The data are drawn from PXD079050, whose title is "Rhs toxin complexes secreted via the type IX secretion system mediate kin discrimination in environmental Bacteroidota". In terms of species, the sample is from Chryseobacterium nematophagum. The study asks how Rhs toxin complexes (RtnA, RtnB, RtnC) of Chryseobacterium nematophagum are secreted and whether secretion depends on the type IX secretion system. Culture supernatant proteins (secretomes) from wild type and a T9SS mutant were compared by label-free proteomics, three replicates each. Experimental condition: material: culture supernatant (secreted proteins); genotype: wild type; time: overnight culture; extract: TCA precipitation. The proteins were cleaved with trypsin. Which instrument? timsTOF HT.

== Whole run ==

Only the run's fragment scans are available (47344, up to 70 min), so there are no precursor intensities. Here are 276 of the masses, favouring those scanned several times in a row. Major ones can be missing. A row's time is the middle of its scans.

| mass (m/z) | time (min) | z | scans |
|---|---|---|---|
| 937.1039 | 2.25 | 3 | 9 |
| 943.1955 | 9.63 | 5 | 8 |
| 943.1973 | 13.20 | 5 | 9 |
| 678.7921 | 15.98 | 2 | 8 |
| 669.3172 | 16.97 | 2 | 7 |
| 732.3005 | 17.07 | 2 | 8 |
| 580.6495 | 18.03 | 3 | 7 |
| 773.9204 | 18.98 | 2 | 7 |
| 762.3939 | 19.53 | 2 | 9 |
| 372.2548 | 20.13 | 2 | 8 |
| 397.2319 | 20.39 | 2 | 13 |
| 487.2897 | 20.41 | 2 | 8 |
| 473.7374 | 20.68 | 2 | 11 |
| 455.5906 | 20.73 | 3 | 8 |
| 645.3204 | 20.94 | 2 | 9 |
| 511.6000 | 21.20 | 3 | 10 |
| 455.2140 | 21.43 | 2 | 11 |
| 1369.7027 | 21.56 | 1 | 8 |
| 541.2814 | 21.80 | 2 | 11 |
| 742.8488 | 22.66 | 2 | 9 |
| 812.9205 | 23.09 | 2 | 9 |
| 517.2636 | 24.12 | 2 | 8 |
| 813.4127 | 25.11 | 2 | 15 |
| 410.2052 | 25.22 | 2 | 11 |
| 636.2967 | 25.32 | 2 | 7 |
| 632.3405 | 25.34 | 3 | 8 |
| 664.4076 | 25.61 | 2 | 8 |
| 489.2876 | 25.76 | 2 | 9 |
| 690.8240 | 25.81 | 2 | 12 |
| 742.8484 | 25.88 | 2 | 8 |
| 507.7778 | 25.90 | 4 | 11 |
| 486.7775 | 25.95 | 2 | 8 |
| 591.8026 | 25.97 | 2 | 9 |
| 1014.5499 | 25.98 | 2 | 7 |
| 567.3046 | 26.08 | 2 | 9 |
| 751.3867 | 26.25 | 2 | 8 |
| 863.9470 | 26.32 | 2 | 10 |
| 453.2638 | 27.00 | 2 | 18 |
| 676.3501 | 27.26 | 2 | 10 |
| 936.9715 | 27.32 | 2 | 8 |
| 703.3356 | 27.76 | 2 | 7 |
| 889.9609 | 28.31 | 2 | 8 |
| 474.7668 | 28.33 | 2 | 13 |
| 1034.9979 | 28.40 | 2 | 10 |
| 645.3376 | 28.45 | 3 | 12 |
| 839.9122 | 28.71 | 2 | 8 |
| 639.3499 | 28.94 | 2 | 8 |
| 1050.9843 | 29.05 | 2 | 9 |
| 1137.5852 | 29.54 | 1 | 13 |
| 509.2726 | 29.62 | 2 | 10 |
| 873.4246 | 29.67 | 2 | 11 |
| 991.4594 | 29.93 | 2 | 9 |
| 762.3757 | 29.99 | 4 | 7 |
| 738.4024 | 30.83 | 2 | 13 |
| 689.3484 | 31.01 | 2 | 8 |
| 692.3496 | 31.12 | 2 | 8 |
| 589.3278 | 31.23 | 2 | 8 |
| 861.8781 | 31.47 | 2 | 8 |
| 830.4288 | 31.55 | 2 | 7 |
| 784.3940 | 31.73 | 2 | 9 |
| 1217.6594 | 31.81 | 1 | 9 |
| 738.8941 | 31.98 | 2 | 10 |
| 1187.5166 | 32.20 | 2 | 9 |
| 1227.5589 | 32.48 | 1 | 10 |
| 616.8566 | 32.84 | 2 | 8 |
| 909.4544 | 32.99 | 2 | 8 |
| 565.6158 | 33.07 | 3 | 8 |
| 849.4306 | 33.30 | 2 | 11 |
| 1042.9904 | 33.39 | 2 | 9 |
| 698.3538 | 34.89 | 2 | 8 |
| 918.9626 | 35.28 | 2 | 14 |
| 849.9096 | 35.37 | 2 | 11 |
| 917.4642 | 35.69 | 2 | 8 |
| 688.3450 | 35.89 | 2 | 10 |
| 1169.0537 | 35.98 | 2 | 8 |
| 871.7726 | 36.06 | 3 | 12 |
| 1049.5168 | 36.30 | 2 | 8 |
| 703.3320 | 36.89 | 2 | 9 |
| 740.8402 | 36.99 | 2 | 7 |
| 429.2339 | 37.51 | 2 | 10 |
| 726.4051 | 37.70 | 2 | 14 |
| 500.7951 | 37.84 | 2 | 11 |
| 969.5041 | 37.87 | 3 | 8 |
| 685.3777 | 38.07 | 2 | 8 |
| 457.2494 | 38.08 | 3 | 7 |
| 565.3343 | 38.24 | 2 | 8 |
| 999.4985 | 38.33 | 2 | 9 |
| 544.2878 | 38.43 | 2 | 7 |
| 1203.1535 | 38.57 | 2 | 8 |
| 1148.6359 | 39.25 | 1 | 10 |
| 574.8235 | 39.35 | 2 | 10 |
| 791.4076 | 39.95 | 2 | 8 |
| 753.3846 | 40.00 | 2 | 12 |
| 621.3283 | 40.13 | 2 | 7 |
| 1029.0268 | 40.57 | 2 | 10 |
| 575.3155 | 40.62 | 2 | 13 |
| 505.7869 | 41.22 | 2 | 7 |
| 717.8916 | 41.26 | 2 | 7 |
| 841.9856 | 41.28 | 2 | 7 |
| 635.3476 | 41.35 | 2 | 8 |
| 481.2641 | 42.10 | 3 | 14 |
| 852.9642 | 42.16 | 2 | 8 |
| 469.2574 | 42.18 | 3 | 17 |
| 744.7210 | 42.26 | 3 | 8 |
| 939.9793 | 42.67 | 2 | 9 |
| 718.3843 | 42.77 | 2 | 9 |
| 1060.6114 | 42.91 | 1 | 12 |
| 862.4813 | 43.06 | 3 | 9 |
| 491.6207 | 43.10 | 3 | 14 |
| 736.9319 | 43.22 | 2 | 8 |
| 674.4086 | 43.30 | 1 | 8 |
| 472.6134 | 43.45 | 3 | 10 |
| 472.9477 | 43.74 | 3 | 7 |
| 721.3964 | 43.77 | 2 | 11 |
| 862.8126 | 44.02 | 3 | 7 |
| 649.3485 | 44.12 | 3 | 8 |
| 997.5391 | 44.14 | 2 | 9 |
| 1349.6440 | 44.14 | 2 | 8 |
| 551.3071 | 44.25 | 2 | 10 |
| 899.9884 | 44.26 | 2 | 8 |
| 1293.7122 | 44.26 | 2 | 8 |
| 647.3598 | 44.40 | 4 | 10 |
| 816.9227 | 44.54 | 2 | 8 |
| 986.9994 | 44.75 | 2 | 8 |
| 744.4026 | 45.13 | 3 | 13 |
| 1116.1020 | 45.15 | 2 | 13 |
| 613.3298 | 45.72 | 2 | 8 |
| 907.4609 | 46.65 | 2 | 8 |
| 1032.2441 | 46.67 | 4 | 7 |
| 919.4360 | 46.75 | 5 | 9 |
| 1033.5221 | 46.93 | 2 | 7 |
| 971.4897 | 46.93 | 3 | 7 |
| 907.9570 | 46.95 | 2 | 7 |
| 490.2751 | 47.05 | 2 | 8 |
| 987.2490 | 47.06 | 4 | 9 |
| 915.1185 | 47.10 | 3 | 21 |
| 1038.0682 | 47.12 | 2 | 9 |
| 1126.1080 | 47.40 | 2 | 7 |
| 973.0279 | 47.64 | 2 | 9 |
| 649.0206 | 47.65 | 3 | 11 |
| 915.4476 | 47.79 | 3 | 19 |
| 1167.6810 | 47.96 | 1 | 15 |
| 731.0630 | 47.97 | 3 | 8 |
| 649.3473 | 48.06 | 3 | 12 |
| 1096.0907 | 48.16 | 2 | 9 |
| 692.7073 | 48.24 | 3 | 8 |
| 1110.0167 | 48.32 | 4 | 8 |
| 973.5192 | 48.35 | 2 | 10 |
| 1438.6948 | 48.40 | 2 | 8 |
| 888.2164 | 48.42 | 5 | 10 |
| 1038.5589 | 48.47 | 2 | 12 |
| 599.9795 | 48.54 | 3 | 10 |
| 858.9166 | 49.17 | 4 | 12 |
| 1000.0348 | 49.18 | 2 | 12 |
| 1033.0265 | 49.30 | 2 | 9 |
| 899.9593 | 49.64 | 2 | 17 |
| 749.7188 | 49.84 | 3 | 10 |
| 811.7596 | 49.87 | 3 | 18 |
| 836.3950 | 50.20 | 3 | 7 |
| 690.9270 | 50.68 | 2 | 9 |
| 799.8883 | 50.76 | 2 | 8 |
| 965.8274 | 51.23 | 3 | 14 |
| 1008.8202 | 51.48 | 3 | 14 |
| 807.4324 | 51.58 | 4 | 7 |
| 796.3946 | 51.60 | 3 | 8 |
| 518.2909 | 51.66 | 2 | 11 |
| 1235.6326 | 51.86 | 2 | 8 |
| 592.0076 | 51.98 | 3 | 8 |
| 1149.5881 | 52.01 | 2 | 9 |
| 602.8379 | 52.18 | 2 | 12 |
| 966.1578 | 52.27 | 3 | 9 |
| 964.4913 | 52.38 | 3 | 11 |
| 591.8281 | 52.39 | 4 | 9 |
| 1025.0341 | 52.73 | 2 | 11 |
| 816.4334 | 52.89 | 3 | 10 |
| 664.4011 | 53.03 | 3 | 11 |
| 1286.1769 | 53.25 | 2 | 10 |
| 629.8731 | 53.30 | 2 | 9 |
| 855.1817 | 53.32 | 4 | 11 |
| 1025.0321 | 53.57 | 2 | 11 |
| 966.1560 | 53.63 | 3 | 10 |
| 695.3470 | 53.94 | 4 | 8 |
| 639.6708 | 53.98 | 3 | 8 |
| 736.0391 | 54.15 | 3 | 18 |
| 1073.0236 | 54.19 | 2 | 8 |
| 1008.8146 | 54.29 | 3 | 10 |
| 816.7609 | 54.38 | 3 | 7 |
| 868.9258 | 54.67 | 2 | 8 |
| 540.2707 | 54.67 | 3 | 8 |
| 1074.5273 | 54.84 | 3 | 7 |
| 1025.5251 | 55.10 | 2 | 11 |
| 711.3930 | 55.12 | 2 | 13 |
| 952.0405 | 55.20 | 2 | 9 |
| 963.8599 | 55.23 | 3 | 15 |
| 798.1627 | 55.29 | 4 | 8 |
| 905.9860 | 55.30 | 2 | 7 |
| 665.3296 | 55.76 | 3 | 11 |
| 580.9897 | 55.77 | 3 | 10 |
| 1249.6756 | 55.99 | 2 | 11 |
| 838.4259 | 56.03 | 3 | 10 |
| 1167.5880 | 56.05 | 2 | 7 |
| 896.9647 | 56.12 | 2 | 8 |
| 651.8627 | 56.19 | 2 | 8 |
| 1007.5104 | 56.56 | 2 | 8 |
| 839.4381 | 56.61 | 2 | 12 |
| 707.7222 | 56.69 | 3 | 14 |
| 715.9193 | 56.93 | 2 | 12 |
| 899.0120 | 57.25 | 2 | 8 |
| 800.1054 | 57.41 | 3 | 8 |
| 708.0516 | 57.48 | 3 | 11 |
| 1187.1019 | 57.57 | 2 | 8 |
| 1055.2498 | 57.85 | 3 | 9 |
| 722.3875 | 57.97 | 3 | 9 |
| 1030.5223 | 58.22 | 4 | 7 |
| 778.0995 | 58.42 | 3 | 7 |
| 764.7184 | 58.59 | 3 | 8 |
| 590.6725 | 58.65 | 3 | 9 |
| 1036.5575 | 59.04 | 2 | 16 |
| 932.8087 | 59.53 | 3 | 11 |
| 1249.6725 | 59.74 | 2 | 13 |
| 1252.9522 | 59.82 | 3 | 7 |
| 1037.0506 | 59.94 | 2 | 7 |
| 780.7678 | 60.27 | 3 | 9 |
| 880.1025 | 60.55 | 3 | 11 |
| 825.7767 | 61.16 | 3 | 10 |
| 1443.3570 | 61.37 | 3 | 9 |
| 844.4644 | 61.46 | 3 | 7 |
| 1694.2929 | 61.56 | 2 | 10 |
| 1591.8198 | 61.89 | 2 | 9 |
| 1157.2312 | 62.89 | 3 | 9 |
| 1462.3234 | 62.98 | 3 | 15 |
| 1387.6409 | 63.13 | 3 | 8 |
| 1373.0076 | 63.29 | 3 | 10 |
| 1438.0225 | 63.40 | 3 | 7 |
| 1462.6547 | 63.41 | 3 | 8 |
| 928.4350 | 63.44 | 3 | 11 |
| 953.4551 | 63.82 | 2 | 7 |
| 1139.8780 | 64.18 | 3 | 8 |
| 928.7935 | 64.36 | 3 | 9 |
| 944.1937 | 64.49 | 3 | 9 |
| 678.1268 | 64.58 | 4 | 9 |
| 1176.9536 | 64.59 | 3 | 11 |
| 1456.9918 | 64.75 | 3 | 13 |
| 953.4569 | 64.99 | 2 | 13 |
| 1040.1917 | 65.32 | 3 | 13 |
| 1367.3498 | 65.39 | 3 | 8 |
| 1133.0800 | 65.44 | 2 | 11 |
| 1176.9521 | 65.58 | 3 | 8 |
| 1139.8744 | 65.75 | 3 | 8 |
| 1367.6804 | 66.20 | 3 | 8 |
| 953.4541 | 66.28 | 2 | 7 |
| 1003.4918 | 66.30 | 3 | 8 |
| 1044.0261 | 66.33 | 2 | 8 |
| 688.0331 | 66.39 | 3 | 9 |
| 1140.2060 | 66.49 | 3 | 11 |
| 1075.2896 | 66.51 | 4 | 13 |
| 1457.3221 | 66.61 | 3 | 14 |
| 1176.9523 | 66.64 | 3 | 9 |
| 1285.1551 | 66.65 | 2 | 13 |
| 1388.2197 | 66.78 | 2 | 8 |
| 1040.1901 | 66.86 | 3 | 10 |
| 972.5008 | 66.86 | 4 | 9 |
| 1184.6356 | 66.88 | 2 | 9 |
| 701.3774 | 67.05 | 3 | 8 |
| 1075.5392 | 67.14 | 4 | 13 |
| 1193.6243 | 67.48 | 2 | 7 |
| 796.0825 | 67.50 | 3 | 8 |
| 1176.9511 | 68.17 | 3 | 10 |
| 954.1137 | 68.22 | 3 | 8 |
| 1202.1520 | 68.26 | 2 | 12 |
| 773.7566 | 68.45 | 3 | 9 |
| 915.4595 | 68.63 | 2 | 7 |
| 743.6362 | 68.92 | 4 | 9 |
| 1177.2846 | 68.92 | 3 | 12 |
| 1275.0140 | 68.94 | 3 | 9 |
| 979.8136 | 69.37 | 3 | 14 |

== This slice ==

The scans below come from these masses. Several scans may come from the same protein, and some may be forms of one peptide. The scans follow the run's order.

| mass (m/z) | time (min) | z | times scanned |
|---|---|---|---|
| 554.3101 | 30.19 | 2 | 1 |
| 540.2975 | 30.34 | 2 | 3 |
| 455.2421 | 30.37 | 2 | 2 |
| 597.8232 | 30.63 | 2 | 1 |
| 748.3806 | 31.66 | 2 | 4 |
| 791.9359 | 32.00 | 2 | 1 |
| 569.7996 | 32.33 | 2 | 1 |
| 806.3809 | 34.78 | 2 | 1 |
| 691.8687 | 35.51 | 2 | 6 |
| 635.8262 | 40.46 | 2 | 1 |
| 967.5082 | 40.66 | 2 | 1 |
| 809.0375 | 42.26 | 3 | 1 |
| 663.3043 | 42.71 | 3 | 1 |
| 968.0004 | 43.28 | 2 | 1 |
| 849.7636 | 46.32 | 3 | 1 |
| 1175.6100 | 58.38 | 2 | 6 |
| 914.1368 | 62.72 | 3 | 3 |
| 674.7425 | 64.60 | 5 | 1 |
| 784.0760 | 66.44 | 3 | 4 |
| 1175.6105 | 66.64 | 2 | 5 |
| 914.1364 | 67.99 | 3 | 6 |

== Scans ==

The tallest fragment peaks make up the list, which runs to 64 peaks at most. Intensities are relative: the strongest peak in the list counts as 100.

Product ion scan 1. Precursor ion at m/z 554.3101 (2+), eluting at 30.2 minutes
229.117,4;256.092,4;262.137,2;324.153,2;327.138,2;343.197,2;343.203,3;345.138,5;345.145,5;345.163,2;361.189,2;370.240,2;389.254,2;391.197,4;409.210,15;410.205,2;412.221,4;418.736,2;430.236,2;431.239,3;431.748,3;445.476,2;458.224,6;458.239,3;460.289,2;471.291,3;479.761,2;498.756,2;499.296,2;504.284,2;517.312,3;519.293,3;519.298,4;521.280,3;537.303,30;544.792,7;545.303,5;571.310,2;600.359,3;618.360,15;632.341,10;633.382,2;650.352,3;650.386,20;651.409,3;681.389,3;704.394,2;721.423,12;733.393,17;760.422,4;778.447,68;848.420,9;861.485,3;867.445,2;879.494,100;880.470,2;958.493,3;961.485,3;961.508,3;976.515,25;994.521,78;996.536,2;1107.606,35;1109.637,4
Candidate: IDTGALKFDK, probability 0.99
From: T9SS C-terminal target domain-containing protein (D1632_04965, A0A3M7LFJ5)
Identified fragments: 229.117 is b2, 262.137 is y2, 343.197 is internal TGAL, 345.138 is internal DTGA, 389.254 is internal LKF, 391.197 is y3-H2O, 409.210 is y3, 431.239 is y8-H2O++, 458.224 is b5, 460.289 is internal ALKF, 504.284 is internal LKFD, 519.293 is y4-H2O, 537.303 is y4, 545.303 is parent-H2O++, 571.310 is b6, 650.386 is y5, 681.389 is b7-H2O, 704.394 is y6-NH3, 721.423 is y6, 778.447 is y7, 861.485 is y8-H2O, 879.494 is y8, 961.508 is b9, 976.515 is y9-H2O, 994.521 is y9, 1107.606 is parent

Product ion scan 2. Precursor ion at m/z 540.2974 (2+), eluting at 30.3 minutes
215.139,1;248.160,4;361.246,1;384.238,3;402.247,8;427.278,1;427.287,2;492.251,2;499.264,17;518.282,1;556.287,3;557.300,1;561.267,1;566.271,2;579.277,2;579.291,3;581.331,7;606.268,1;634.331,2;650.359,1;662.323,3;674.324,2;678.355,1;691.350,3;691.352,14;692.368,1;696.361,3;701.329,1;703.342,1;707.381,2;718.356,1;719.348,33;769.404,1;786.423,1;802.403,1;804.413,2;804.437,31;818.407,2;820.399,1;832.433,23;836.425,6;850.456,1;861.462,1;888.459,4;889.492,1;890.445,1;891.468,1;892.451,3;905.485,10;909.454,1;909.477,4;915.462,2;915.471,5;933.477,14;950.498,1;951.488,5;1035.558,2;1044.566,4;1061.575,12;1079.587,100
Candidate: GLGRDGYLTK, probability 0.99
From: T9SS C-terminal target domain-containing protein (D1632_04965, A0A3M7LFJ5)
Identified fragments: 248.160 is y2, 361.246 is y3, 384.238 is b4, 499.264 is b5, 556.287 is b6, 581.331 is y5, 678.355 is y6-H2O, 691.352 is a7, 696.361 is y6, 701.329 is b7-H2O, 719.348 is b7, 804.437 is a8, 832.433 is b8, 891.468 is y8-H2O, 892.451 is y8-NH3, 905.485 is a9, 909.477 is y8, 915.471 is b9-H2O, 933.477 is b9, 1079.587 is parent

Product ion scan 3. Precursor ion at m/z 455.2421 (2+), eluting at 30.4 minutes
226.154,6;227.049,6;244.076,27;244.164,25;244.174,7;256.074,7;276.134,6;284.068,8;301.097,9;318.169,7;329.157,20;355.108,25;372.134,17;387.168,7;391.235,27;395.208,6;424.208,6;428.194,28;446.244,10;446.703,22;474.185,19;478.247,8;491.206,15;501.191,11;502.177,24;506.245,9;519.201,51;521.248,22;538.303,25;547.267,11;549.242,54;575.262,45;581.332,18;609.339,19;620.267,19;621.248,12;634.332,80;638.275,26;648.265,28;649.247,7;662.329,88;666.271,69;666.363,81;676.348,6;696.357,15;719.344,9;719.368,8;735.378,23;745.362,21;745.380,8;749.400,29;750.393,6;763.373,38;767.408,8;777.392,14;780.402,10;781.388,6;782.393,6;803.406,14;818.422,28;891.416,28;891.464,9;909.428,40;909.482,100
Against scan 2, this peptide measures about 170.11 Da lighter. The peaks in common include that scan's y5 and y6. Shifted by that mass: that scan's b5 to 329.157 (b3 here), b7 to 549.242 (b5 here), b8 to 662.329 (b6 here), b9 to 763.373 (b7 here).
Candidate: GRDGYLTK, probability 0.98
From: T9SS C-terminal target domain-containing protein (D1632_04965, A0A3M7LFJ5)
Identified fragments: 329.157 is b3, 521.248 is a5, 549.242 is b5, 581.332 is y5, 634.332 is a6, 662.329 is b6, 696.357 is y6, 735.378 is a7, 745.362 is b7-H2O, 763.373 is b7, 909.482 is parent

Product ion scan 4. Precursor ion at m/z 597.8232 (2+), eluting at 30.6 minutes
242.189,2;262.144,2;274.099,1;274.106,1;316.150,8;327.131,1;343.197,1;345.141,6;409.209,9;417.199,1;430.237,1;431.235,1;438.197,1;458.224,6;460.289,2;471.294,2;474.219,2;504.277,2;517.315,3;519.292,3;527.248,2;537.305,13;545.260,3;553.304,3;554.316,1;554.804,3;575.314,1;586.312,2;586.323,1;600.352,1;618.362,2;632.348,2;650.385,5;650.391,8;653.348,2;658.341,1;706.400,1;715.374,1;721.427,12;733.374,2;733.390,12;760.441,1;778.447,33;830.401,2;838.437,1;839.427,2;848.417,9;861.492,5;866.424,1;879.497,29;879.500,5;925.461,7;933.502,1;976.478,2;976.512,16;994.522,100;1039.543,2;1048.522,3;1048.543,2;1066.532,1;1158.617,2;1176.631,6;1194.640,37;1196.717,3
Against scan 1, this peptide measures about 87.03 Da heavier. Shared peaks include that scan's y2, y3, y4, y5, y6, y7, y8 and y9. Shifted by that mass: that scan's b2 to 316.150 (b3 here), b5 to 545.260 (b6 here), b6 to 658.341 (b7 here), b9 to 1048.522 (b10 here).
Candidate: SIDTGALKFDK, probability 0.99
From: T9SS C-terminal target domain-containing protein (D1632_04965, A0A3M7LFJ5)
Identified fragments: 262.144 is y2, 274.106 is internal DTG, 316.150 is b3, 343.197 is internal TGAL, 345.141 is internal DTGA, 409.209 is y3, 417.199 is b4, 474.219 is b5, 519.292 is y4-H2O, 527.248 is b6-H2O, 537.305 is y4, 545.260 is b6, 650.385 is y5, 658.341 is b7, 721.427 is y6, 760.441 is y7-H2O, 778.447 is y7, 861.492 is y8-H2O, 879.497 is y8, 933.502 is b9, 976.512 is y9-H2O, 994.522 is y9, 1048.522 is b10, 1194.640 is parent

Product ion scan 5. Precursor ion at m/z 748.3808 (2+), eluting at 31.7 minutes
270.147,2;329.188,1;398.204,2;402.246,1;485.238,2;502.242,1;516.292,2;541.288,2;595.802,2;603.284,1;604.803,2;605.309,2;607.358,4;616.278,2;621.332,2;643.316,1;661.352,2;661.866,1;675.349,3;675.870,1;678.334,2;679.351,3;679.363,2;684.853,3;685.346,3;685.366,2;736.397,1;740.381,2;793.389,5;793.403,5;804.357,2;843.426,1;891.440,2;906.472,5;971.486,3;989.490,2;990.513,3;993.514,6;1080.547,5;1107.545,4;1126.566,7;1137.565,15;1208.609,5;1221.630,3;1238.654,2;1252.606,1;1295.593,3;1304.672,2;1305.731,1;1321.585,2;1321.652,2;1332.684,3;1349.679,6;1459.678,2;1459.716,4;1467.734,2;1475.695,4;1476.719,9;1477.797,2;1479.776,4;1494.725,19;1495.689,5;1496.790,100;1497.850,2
Candidate: SSLAGSSINYNINR, probability 0.99
From: Hemin receptor (D1632_13560, A0A3M7LAW2)
Identified fragments: 270.147 is b3-H2O, 398.204 is b5-H2O, 402.246 is y3, 485.238 is b6-H2O, 516.292 is y4, 595.802 is y11-H2O++, 604.803 is y11++, 605.309 is y11++ 13C, 661.352 is y12++, 679.351 is y5, 685.346 is b8-H2O, 793.389 is y6, 906.472 is y7, 993.514 is y8, 1080.547 is y9, 1137.565 is y10, 1208.609 is y11, 1304.672 is y12-NH3, 1321.652 is b13

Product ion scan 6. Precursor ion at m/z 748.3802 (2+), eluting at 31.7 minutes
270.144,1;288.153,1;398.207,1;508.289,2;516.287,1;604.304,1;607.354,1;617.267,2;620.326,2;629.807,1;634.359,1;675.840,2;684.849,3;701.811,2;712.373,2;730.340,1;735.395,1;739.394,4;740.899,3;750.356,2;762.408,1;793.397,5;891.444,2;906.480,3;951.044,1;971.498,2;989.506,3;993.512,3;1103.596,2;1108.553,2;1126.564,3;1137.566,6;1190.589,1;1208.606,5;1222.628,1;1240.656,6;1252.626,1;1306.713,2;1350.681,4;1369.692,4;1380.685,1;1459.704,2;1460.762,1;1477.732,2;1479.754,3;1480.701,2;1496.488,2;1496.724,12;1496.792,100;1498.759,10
The same precursor as scan 5 and at about the same time. Recurring here: that scan's y4, y6, y7, y8, y10 and y11.
Candidate: SSLAGSSINYNINR, probability 0.90
From: Hemin receptor (D1632_13560, A0A3M7LAW2)
Identified fragments: 270.144 is b3-H2O, 288.153 is b3, 398.207 is b5-H2O, 516.287 is y4, 793.397 is y6, 906.480 is y7, 993.512 is y8, 1137.566 is y10, 1208.606 is y11

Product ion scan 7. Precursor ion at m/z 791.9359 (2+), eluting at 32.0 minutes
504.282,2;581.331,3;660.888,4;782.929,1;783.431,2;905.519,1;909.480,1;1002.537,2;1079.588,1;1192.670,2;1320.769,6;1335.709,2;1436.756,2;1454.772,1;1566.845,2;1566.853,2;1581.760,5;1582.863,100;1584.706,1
Compared with scan 2, the neutral mass is about 503.28 Da heavier. The peaks in common include that scan's y5 and y8. Shifted by that mass: that scan's b5 to 1002.537 (b9 here), b8 to 1335.709 (b12 here), b9 to 1436.756 (b13 here).
Candidate: FDKLGLGRDGYLTK, probability 0.99
From: T9SS C-terminal target domain-containing protein (D1632_04965, A0A3M7LFJ5)
Identified fragments: 504.282 is b4, 581.331 is y5, 660.888 is y12++, 782.929 is parent-H2O++, 783.431 is parent-H2O++ 13C, 909.480 is y8, 1002.537 is b9, 1079.588 is y10, 1192.670 is y11, 1320.769 is y12, 1335.709 is b12, 1436.756 is b13, 1582.863 is parent

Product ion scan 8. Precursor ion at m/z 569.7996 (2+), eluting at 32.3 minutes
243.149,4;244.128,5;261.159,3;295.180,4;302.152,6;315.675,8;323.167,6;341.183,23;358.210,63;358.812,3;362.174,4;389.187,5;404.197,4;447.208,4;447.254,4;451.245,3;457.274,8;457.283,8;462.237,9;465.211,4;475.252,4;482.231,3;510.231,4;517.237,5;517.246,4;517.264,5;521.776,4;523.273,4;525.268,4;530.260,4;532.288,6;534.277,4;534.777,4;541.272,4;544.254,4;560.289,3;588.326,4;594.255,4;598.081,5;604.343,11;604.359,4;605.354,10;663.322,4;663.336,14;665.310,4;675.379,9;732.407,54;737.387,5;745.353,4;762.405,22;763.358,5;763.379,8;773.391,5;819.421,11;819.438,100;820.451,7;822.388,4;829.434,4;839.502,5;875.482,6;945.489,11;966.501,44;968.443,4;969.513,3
Candidate: ATFSGAFVPNK, probability 0.99
From: Hemin receptor (D1632_13560, A0A3M7LAW2)
Identified fragments: 244.128 is y2-NH3, 261.159 is y2, 302.152 is b3-H2O, 341.183 is y3-NH3, 358.210 is y3, 389.187 is b4-H2O, 457.274 is y4, 517.237 is b6-H2O, 525.268 is y10-H2O++, 534.277 is y10++, 534.777 is y10++ 13C, 604.343 is y5, 675.379 is y6, 732.407 is y7, 763.379 is b8-H2O, 819.438 is y8, 966.501 is y9

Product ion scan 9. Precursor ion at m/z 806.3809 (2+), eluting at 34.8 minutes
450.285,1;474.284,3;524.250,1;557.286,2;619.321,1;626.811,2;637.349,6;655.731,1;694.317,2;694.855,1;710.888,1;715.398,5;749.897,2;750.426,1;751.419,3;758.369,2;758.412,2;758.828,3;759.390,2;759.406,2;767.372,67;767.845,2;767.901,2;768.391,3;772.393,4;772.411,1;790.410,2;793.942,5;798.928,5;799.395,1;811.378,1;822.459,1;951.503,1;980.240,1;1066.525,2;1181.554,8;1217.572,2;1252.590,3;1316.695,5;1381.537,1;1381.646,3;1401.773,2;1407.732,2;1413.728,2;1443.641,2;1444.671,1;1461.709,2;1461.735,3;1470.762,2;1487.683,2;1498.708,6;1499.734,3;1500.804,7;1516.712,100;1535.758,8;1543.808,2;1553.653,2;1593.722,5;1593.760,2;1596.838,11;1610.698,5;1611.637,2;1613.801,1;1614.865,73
Candidate: MN[Deamidated]LADN[Deamidated]EGKYWLR, probability 0.50; MNLADN[Deamidated]EGKYWLR isolated at M+1, probability 0.20
The 1 Da shift has two readings: isotope or deamidation.
From: a variant or close relative of T9SS C-terminal target domain-containing protein (D1632_04965, A0A3M7LFJ5), if the peptide is right
Identified fragments for the first candidate: 474.284 is y3, 626.811 is y10++, 637.349 is y4, 822.459 is y6, 951.503 is y7, 1066.525 is y8, 1181.554 is y9, 1252.590 is y10

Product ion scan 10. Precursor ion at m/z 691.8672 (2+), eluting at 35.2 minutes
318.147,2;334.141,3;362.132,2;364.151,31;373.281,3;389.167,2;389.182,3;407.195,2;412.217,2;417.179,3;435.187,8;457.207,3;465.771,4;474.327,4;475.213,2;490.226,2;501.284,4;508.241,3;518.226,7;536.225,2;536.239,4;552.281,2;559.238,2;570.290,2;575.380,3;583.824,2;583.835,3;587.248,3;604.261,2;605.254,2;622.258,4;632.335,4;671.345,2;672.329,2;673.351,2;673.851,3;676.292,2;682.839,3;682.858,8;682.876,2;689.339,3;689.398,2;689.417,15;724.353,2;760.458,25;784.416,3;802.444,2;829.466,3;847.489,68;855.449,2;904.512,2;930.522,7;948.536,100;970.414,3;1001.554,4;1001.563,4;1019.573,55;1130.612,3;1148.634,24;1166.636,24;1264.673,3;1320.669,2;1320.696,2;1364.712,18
Candidate: TN[Deamidated]FATSANTTLLK, probability 0.95
From: T9SS C-terminal target domain-containing protein (D1632_04965, A0A3M7LFJ5)
Identified fragments: 334.141 is internal N[Deamidated]FA, 364.151 is b3, 373.281 is y3, 407.195 is a4, 417.179 is b4-H2O, 435.187 is b4, 465.771 is y9-H2O++, 474.327 is y4, 501.284 is y10-H2O++, 508.241 is a5, 518.226 is b5-H2O, 536.239 is b5, 575.380 is y5, 583.824 is y11++, 605.254 is b6-H2O, 632.335 is y12-H2O++, 676.292 is b7-H2O, 682.858 is parent-H2O++, 689.417 is y6, 760.458 is y7, 847.489 is y8, 930.522 is y9-H2O, 948.536 is y9, 1001.563 is y10-H2O, 1019.573 is y10, 1148.634 is y11-H2O, 1166.636 is y11

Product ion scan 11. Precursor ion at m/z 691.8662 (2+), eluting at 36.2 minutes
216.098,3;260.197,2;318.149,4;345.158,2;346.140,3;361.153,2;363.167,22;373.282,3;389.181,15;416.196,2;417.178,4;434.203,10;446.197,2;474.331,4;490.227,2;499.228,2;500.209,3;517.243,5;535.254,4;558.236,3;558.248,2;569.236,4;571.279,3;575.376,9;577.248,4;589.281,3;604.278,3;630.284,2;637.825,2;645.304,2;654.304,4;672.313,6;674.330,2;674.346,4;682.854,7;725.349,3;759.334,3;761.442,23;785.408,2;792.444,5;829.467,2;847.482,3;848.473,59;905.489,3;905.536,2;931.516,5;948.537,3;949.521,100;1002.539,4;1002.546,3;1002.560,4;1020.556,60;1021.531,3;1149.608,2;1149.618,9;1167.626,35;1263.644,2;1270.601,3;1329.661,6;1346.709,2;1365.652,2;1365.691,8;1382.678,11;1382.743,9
The same precursor as scan 10. A modification may sit on another residue here, which would move the fragments between the two sites. Shared peaks include scan 10's y3, y4 and y5.
Candidate: TNFATSAN[Deamidated]TTLLK, probability 0.95
From: T9SS C-terminal target domain-containing protein (D1632_04965, A0A3M7LFJ5)
Identified fragments: 216.098 is b2, 260.197 is y2, 345.158 is b3-H2O, 346.140 is b3-NH3, 363.167 is b3, 373.282 is y3, 416.196 is b4-H2O, 417.178 is b4-NH3, 434.203 is b4, 474.331 is y4, 517.243 is b5-H2O, 535.254 is b5, 575.376 is y5, 604.278 is b6-H2O, 682.854 is parent-H2O++, 761.442 is y7, 848.473 is y8, 931.516 is y9-H2O, 949.521 is y9, 1002.546 is y10-H2O, 1020.556 is y10, 1149.618 is y11-H2O, 1167.626 is y11

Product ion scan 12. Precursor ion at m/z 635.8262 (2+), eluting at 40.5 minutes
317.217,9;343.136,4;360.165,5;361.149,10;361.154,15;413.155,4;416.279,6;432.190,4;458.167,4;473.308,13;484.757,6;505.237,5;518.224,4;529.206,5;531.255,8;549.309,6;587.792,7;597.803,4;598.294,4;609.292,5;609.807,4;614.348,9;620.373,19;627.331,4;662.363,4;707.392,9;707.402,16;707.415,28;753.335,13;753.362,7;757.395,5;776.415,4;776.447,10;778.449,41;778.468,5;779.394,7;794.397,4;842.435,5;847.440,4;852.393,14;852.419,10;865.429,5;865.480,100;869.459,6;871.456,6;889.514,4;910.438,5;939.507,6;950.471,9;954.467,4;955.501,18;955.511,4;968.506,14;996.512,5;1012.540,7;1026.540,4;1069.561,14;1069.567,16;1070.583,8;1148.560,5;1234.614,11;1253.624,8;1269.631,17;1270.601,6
Candidate: SNGFSASFGVIGK, probability 0.99
From: Hemin receptor (D1632_13560, A0A3M7LAW2)
Identified fragments: 317.217 is y3, 416.279 is y4, 473.308 is y5, 620.373 is y6, 707.415 is y7, 778.449 is y8, 865.480 is y9, 1012.540 is y10, 1069.567 is y11

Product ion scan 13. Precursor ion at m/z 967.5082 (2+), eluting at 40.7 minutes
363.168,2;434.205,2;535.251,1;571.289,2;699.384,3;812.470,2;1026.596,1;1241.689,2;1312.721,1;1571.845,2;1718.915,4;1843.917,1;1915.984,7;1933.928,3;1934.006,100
Relative to scan 11, this peptide measures about 551.28 Da heavier. Shared peaks include that scan's b3, b4 and b5. Moved by the same mass: that scan's y7 to 1312.721 (y11 here), y10 to 1571.845 (y14 here), y11 to 1718.915 (y15 here).
Candidate: TNFATSANTTLLKFNYK, probability 0.99
From: T9SS C-terminal target domain-containing protein (D1632_04965, A0A3M7LFJ5)
Identified fragments: 363.168 is b3, 434.205 is b4, 535.251 is b5, 571.289 is y4, 699.384 is y5, 812.470 is y6, 1026.596 is y8, 1241.689 is y10, 1312.721 is y11, 1571.845 is y14, 1718.915 is y15, 1934.006 is parent

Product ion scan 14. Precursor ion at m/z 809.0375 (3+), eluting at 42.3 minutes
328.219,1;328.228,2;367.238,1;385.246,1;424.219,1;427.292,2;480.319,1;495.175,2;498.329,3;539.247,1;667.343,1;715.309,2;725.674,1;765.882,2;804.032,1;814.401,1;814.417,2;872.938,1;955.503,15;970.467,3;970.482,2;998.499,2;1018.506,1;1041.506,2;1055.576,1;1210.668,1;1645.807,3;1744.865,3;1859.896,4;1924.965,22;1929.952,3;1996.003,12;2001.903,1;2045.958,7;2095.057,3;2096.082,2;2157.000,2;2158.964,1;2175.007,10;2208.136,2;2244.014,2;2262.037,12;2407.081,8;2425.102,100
Candidate: YSEDADVDRELNGFFKDNYK, probability 0.99
From: Hemin receptor (D1632_13560, A0A3M7LAW2)
Identified fragments: 424.219 is y3, 495.175 is b4, 539.247 is y4, 667.343 is y5, 725.674 is y18+++, 765.882 is y12++, 814.401 is y13-H2O++, 814.417 is y6, 872.938 is y14++, 1018.506 is y8, 1645.807 is y13, 1744.865 is y14, 1859.896 is y15, 2001.903 is b17, 2045.958 is y17, 2157.000 is y18-H2O, 2175.007 is y18, 2244.014 is y19-H2O, 2262.037 is y19, 2425.102 is parent

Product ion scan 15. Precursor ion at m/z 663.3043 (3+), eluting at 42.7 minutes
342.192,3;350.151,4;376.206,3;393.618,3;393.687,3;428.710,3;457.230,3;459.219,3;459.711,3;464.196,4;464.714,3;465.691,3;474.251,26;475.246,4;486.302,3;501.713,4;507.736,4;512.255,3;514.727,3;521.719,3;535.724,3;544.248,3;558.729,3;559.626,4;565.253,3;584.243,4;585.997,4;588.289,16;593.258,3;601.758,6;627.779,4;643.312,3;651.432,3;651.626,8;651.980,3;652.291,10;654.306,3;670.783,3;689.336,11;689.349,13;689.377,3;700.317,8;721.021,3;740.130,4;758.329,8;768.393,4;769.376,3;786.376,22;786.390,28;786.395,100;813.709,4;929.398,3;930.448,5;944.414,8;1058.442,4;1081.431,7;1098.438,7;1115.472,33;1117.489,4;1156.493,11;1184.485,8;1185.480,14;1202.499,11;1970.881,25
Candidate: NIFHMDWNGSPTNPAMR, probability 0.99
From: Cytochrome C (D1632_01020, A0A3M7LET0)
Identified fragments: 428.710 is y8-NH3++, 457.230 is y4-NH3, 464.196 is b7-NH3++, 474.251 is y4, 512.255 is b4, 588.289 is y5, 601.758 is b10++, 643.312 is b5, 689.336 is y6, 758.329 is b6, 768.393 is y7-H2O, 769.376 is y7-NH3, 786.390 is y7, 930.448 is y9, 944.414 is b7, 1058.442 is b8, 1098.438 is b9-NH3, 1115.472 is b9, 1184.485 is b10-H2O, 1185.480 is b10-NH3, 1202.499 is b10

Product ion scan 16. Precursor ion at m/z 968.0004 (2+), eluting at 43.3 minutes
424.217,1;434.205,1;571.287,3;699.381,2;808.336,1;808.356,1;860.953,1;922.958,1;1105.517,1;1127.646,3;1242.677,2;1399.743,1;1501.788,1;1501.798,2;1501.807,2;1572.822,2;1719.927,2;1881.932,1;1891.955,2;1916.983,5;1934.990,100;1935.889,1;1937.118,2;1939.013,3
Compared with scan 13, the neutral mass is about 0.98 Da heavier. Recurring here: scan 13's b4, y4 and y5. Moved by the same mass: scan 13's y10 to 1242.677, y14 to 1572.822.
Candidate: TNFATSAN[Deamidated]TTLLKFNYK, probability 0.90
From: T9SS C-terminal target domain-containing protein (D1632_04965, A0A3M7LFJ5)
Identified fragments: 424.217 is y3, 434.205 is b4, 571.287 is y4, 699.381 is y5, 808.356 is b8, 1105.517 is b11-H2O, 1127.646 is y9, 1242.677 is y10, 1501.788 is y13, 1572.822 is y14, 1934.990 is parent

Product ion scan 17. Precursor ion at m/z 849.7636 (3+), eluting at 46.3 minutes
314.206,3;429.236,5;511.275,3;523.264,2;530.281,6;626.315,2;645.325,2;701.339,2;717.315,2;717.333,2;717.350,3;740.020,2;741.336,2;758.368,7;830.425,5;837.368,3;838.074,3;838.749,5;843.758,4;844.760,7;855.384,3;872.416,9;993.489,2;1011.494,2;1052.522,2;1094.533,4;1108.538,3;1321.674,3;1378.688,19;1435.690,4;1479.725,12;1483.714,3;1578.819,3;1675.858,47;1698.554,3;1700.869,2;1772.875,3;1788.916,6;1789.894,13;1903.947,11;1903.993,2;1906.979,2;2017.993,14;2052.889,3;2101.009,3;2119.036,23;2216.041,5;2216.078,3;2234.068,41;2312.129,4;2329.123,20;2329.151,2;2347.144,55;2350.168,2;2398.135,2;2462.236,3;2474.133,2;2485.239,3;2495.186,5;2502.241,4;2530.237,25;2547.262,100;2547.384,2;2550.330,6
Candidate: SLLDTNNNPVTGNLTYLGHAYNR, probability 0.99
From: Hemin receptor (D1632_13560, A0A3M7LAW2)
Identified fragments: 314.206 is b3, 429.236 is b4, 523.264 is y4, 530.281 is b5, 626.315 is b6-H2O, 717.350 is y6, 741.336 is b7-NH3, 758.368 is b7, 830.425 is y7, 843.758 is parent-H2O+++, 855.384 is b8-NH3, 872.416 is b8, 993.489 is y8, 1094.533 is y9, 1108.538 is y20-H2O++, 1321.674 is y11, 1378.688 is y12, 1479.725 is y13, 1578.819 is y14, 1675.858 is y15, 1772.875 is y16-NH3, 1789.894 is y16, 1903.947 is y17, 2017.993 is y18, 2101.009 is y19-H2O, 2119.036 is y19, 2216.041 is y20-H2O, 2234.068 is y20, 2329.123 is y21-H2O, 2347.144 is y21, 2547.262 is parent

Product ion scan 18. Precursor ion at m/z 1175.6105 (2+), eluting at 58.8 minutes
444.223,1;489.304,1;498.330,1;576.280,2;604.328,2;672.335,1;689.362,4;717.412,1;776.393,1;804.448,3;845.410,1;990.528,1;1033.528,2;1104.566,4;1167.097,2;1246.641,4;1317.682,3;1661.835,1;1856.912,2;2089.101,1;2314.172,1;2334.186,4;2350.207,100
Candidate: FNSINISSGIAAANWSIDTGALK, probability 0.99
From: T9SS C-terminal target domain-containing protein (D1632_04965, A0A3M7LFJ5)
Identified fragments: 444.223 is b4-H2O, 489.304 is y5, 576.280 is b5, 604.328 is y6, 672.335 is b6-NH3, 689.362 is b6, 717.412 is y7, 776.393 is b7, 804.448 is y8, 845.410 is b8-H2O, 990.528 is y9, 1033.528 is b10, 1104.566 is b11, 1167.097 is parent-NH3++, 1246.641 is b13, 1317.682 is y13, 1661.835 is y17, 2089.101 is y21, 2350.207 is parent

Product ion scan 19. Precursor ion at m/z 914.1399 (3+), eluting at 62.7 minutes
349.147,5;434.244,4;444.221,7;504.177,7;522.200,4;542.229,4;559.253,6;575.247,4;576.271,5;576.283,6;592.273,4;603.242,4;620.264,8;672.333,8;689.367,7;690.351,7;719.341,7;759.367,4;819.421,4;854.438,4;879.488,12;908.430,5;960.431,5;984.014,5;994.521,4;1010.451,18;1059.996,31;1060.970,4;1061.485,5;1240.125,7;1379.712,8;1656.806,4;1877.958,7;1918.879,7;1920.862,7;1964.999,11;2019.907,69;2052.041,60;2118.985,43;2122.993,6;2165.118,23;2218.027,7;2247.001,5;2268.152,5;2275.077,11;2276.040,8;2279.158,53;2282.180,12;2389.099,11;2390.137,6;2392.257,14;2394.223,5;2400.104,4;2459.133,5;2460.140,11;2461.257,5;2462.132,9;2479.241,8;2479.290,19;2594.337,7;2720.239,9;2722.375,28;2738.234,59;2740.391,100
Compared with scan 18, the neutral mass is about 390.19 Da heavier. Recurring here: scan 18's b5 and b6. Moved by the same mass: that scan's y5 to 879.488 (y8 here), y6 to 994.521 (y9 here), y17 to 2052.041 (y20 here), y21 to 2479.290 (y24 here).
Candidate: FNSINISSGIAAANWSIDTGALKFDK, probability 0.90
From: T9SS C-terminal target domain-containing protein (D1632_04965, A0A3M7LFJ5)
Identified fragments: 349.147 is b3, 444.221 is b4-H2O, 559.253 is b5-NH3, 576.283 is b5, 672.333 is b6-NH3, 689.367 is b6, 759.367 is b7-NH3, 854.438 is y16++, 879.488 is y8, 994.521 is y9, 1240.125 is b24++, 1877.958 is y18, 1964.999 is y19, 2052.041 is y20, 2165.118 is y21, 2279.158 is y22, 2392.257 is y23, 2461.257 is b24-H2O, 2479.241 is b24, 2479.290 is y24, 2594.337 is b25, 2740.391 is parent
Likely also present: YDANGVVTFDTQDTGFVHSSYGMVK [z=3] - 434.244 is y4, 620.264 is b6, 908.430 is y8, 2019.907 is y18, 2118.985 is y19, 2275.077 is y21, 2389.099 is y22, 2460.140 is y23

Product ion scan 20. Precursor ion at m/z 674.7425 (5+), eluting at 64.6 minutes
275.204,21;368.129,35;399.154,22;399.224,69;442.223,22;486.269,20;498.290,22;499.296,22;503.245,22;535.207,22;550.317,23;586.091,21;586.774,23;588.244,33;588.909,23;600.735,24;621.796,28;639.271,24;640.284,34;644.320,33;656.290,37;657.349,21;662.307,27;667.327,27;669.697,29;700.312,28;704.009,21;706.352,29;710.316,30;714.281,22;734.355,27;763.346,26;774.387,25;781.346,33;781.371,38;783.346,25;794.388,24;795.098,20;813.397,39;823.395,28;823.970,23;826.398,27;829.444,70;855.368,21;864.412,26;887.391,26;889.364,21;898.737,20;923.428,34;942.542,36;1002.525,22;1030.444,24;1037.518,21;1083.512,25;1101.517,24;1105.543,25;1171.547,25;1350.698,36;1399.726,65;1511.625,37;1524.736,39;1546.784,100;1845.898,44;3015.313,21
Candidate: FREAGNFTISLEGTEGLFSNGQAIYLYDKK isolated at M+1, probability 0.25
From: T9SS C-terminal target domain-containing protein (D1632_04965, A0A3M7LFJ5), if the peptide is right
Identified fragments: 275.204 is y2, 498.290 is y8-H2O++, 829.444 is y6, 923.428 is b8, 942.542 is y7, 1002.525 is y18++, 1105.543 is b10-H2O, 1399.726 is y12, 1524.736 is y28-NH3++, 1546.784 is y13

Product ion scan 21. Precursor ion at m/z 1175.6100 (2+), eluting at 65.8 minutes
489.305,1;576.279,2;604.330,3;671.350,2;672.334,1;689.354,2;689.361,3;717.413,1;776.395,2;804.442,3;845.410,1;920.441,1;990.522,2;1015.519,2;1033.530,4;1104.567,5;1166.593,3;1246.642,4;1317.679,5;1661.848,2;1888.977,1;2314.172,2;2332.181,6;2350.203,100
Same precursor as scan 18, but 7 min later. The peaks in common include that scan's b13, y5, y6, y7, y8, y9, y13 and y17.
Candidate: FNSINISSGIAAANWSIDTGALK, probability 0.99
From: T9SS C-terminal target domain-containing protein (D1632_04965, A0A3M7LFJ5)
Identified fragments: 489.305 is y5, 576.279 is b5, 604.330 is y6, 671.350 is b6-H2O, 672.334 is b6-NH3, 689.361 is b6, 717.413 is y7, 776.395 is b7, 804.442 is y8, 845.410 is b8-H2O, 920.441 is b9, 990.522 is y9, 1015.519 is b10-H2O, 1033.530 is b10, 1104.567 is b11, 1166.593 is parent-H2O++, 1246.642 is b13, 1317.679 is y13, 1661.848 is y17, 1888.977 is y19, 2350.203 is parent

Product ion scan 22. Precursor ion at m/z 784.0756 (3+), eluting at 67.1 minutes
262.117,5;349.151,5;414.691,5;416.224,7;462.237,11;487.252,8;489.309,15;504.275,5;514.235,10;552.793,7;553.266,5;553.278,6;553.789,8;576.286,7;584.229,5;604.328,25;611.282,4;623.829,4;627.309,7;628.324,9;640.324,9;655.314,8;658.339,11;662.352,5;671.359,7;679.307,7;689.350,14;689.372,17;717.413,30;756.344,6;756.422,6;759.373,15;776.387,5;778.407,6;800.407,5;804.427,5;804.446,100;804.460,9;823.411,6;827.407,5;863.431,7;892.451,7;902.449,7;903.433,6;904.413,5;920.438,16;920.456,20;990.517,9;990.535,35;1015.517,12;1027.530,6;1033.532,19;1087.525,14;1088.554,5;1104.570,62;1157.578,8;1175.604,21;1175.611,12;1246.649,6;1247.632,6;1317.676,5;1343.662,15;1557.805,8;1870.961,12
The same neutral mass as scan 21, in a different charge state. Recurring here: scan 21's b11, b13, y5, y6, y7, y8, y9 and y13.
Candidate: FNSINISSGIAAANWSIDTGALK, probability 0.99
From: T9SS C-terminal target domain-containing protein (D1632_04965, A0A3M7LFJ5)
Identified fragments: 262.117 is b2, 349.151 is b3, 462.237 is b4, 487.252 is y9-NH3++, 489.309 is y5, 552.793 is y10++, 576.286 is b5, 604.328 is y6, 623.829 is y12++, 671.359 is b6-H2O, 689.372 is b6, 717.413 is y7, 759.373 is b7-NH3, 776.387 is b7, 778.407 is parent-NH3+++, 804.446 is y8, 863.431 is b8, 892.451 is a9, 902.449 is b9-H2O, 903.433 is b9-NH3, 920.456 is b9, 990.517 is y9, 1015.517 is b10-H2O, 1033.532 is b10, 1087.525 is b11-NH3, 1104.570 is b11, 1157.578 is b12-H2O, 1175.604 is b12, 1246.649 is b13, 1317.676 is y13, 1343.662 is b14-NH3, 1557.805 is y16-NH3, 1870.961 is y19-H2O

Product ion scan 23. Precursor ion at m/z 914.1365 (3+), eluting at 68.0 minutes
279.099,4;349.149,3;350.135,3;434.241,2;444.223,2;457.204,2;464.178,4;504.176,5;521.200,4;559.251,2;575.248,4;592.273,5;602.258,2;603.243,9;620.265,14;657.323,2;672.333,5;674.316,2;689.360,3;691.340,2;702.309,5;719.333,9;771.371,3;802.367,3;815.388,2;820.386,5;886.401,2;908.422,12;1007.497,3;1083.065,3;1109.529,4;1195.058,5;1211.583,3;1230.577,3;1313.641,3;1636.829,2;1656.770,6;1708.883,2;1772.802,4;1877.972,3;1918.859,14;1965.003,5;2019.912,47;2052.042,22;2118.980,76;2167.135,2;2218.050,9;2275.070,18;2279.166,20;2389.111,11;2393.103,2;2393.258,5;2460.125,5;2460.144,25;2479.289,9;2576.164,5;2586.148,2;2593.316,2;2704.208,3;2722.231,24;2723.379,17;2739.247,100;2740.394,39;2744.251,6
The same precursor as scan 19, but 5 min later. Recurring here: that scan's b3, b6, y18, y19, y20 and y22.
Candidate: FNSINISSGIAAANWSIDTGALKFDK, probability 0.90
From: T9SS C-terminal target domain-containing protein (D1632_04965, A0A3M7LFJ5)
Identified fragments: 349.149 is b3, 444.223 is b4-H2O, 559.251 is b5-NH3, 672.333 is b6-NH3, 689.360 is b6, 1083.065 is y21++, 1636.829 is y15, 1877.972 is y18, 1965.003 is y19, 2052.042 is y20, 2279.166 is y22, 2593.316 is y25, 2740.394 is parent
Likely also present: YDANGVVTFDTQDTGFVHSSYGMVK [z=3] - 279.099 is b2, 350.135 is b3, 434.241 is y4, 464.178 is b4, 521.200 is b5, 620.265 is b6, 719.333 is b7, 771.371 is y7, 820.386 is b8, 908.422 is y8, 1007.497 is y9, 1211.583 is y11, 1656.770 is y15, 1918.859 is y17, 2019.912 is y18, 2118.980 is y19, 2218.050 is y20, 2275.070 is y21, 2389.111 is y22, 2460.144 is y23

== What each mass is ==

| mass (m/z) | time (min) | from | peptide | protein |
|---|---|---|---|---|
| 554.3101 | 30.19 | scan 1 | IDTGALKFDK | T9SS C-terminal target domain-containing protein (A0A3M7LFJ5) |
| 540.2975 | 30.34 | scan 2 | GLGRDGYLTK | T9SS C-terminal target domain-containing protein (A0A3M7LFJ5) |
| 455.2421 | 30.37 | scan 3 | GRDGYLTK | T9SS C-terminal target domain-containing protein (A0A3M7LFJ5) |
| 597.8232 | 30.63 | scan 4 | SIDTGALKFDK | T9SS C-terminal target domain-containing protein (A0A3M7LFJ5) |
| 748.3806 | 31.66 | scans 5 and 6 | SSLAGSSINYNINR | Hemin receptor (A0A3M7LAW2) |
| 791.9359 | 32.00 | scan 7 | FDKLGLGRDGYLTK | T9SS C-terminal target domain-containing protein (A0A3M7LFJ5) |
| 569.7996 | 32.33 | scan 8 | ATFSGAFVPNK | Hemin receptor (A0A3M7LAW2) |
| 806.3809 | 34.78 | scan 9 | MN[Deamidated]LADN[Deamidated]EGKYWLR (uncertain) | a variant or close relative of T9SS C-terminal target domain-containing protein (A0A3M7LFJ5), if the peptide is right |
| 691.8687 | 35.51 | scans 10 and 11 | TNFATSAN[Deamidated]TTLLK | T9SS C-terminal target domain-containing protein (A0A3M7LFJ5) |
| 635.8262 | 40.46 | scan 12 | SNGFSASFGVIGK | Hemin receptor (A0A3M7LAW2) |
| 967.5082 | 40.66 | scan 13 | TNFATSANTTLLKFNYK | T9SS C-terminal target domain-containing protein (A0A3M7LFJ5) |
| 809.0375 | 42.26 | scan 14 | YSEDADVDRELNGFFKDNYK | Hemin receptor (A0A3M7LAW2) |
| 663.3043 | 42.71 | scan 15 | NIFHMDWNGSPTNPAMR | Cytochrome C (A0A3M7LET0) |
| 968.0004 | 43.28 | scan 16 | TNFATSAN[Deamidated]TTLLKFNYK | T9SS C-terminal target domain-containing protein (A0A3M7LFJ5) |
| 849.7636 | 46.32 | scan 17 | SLLDTNNNPVTGNLTYLGHAYNR | Hemin receptor (A0A3M7LAW2) |
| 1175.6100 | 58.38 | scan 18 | FNSINISSGIAAANWSIDTGALK | T9SS C-terminal target domain-containing protein (A0A3M7LFJ5) |
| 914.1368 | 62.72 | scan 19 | FNSINISSGIAAANWSIDTGALKFDK | T9SS C-terminal target domain-containing protein (A0A3M7LFJ5) |
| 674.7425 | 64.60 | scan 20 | FREAGNFTISLEGTEGLFSNGQAIYLYDKK isolated at M+1 (only a guess) | T9SS C-terminal target domain-containing protein (A0A3M7LFJ5), if the peptide is right |
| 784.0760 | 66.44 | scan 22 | FNSINISSGIAAANWSIDTGALK | T9SS C-terminal target domain-containing protein (A0A3M7LFJ5) |
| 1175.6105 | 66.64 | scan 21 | FNSINISSGIAAANWSIDTGALK | T9SS C-terminal target domain-containing protein (A0A3M7LFJ5) |
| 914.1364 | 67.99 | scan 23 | FNSINISSGIAAANWSIDTGALKFDK | T9SS C-terminal target domain-containing protein (A0A3M7LFJ5) |

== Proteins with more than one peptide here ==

- Scans 1, 2, 3, 4, 7, 10, 11, 13, 16, 18, 19, 21, 22 and 23: 9 peptides of T9SS C-terminal target domain-containing protein (D1632_04965, A0A3M7LFJ5). These scans cover residues 45-98 of its 806 residues. Scans 9 and 20 may belong here too.
- Scans 5, 6, 8, 12, 14 and 17: 5 peptides of Hemin receptor (D1632_13560, A0A3M7LAW2). These scans cover residues 80-93, 144-166, 228-240, 291-301 and 318-337 of its 476 residues.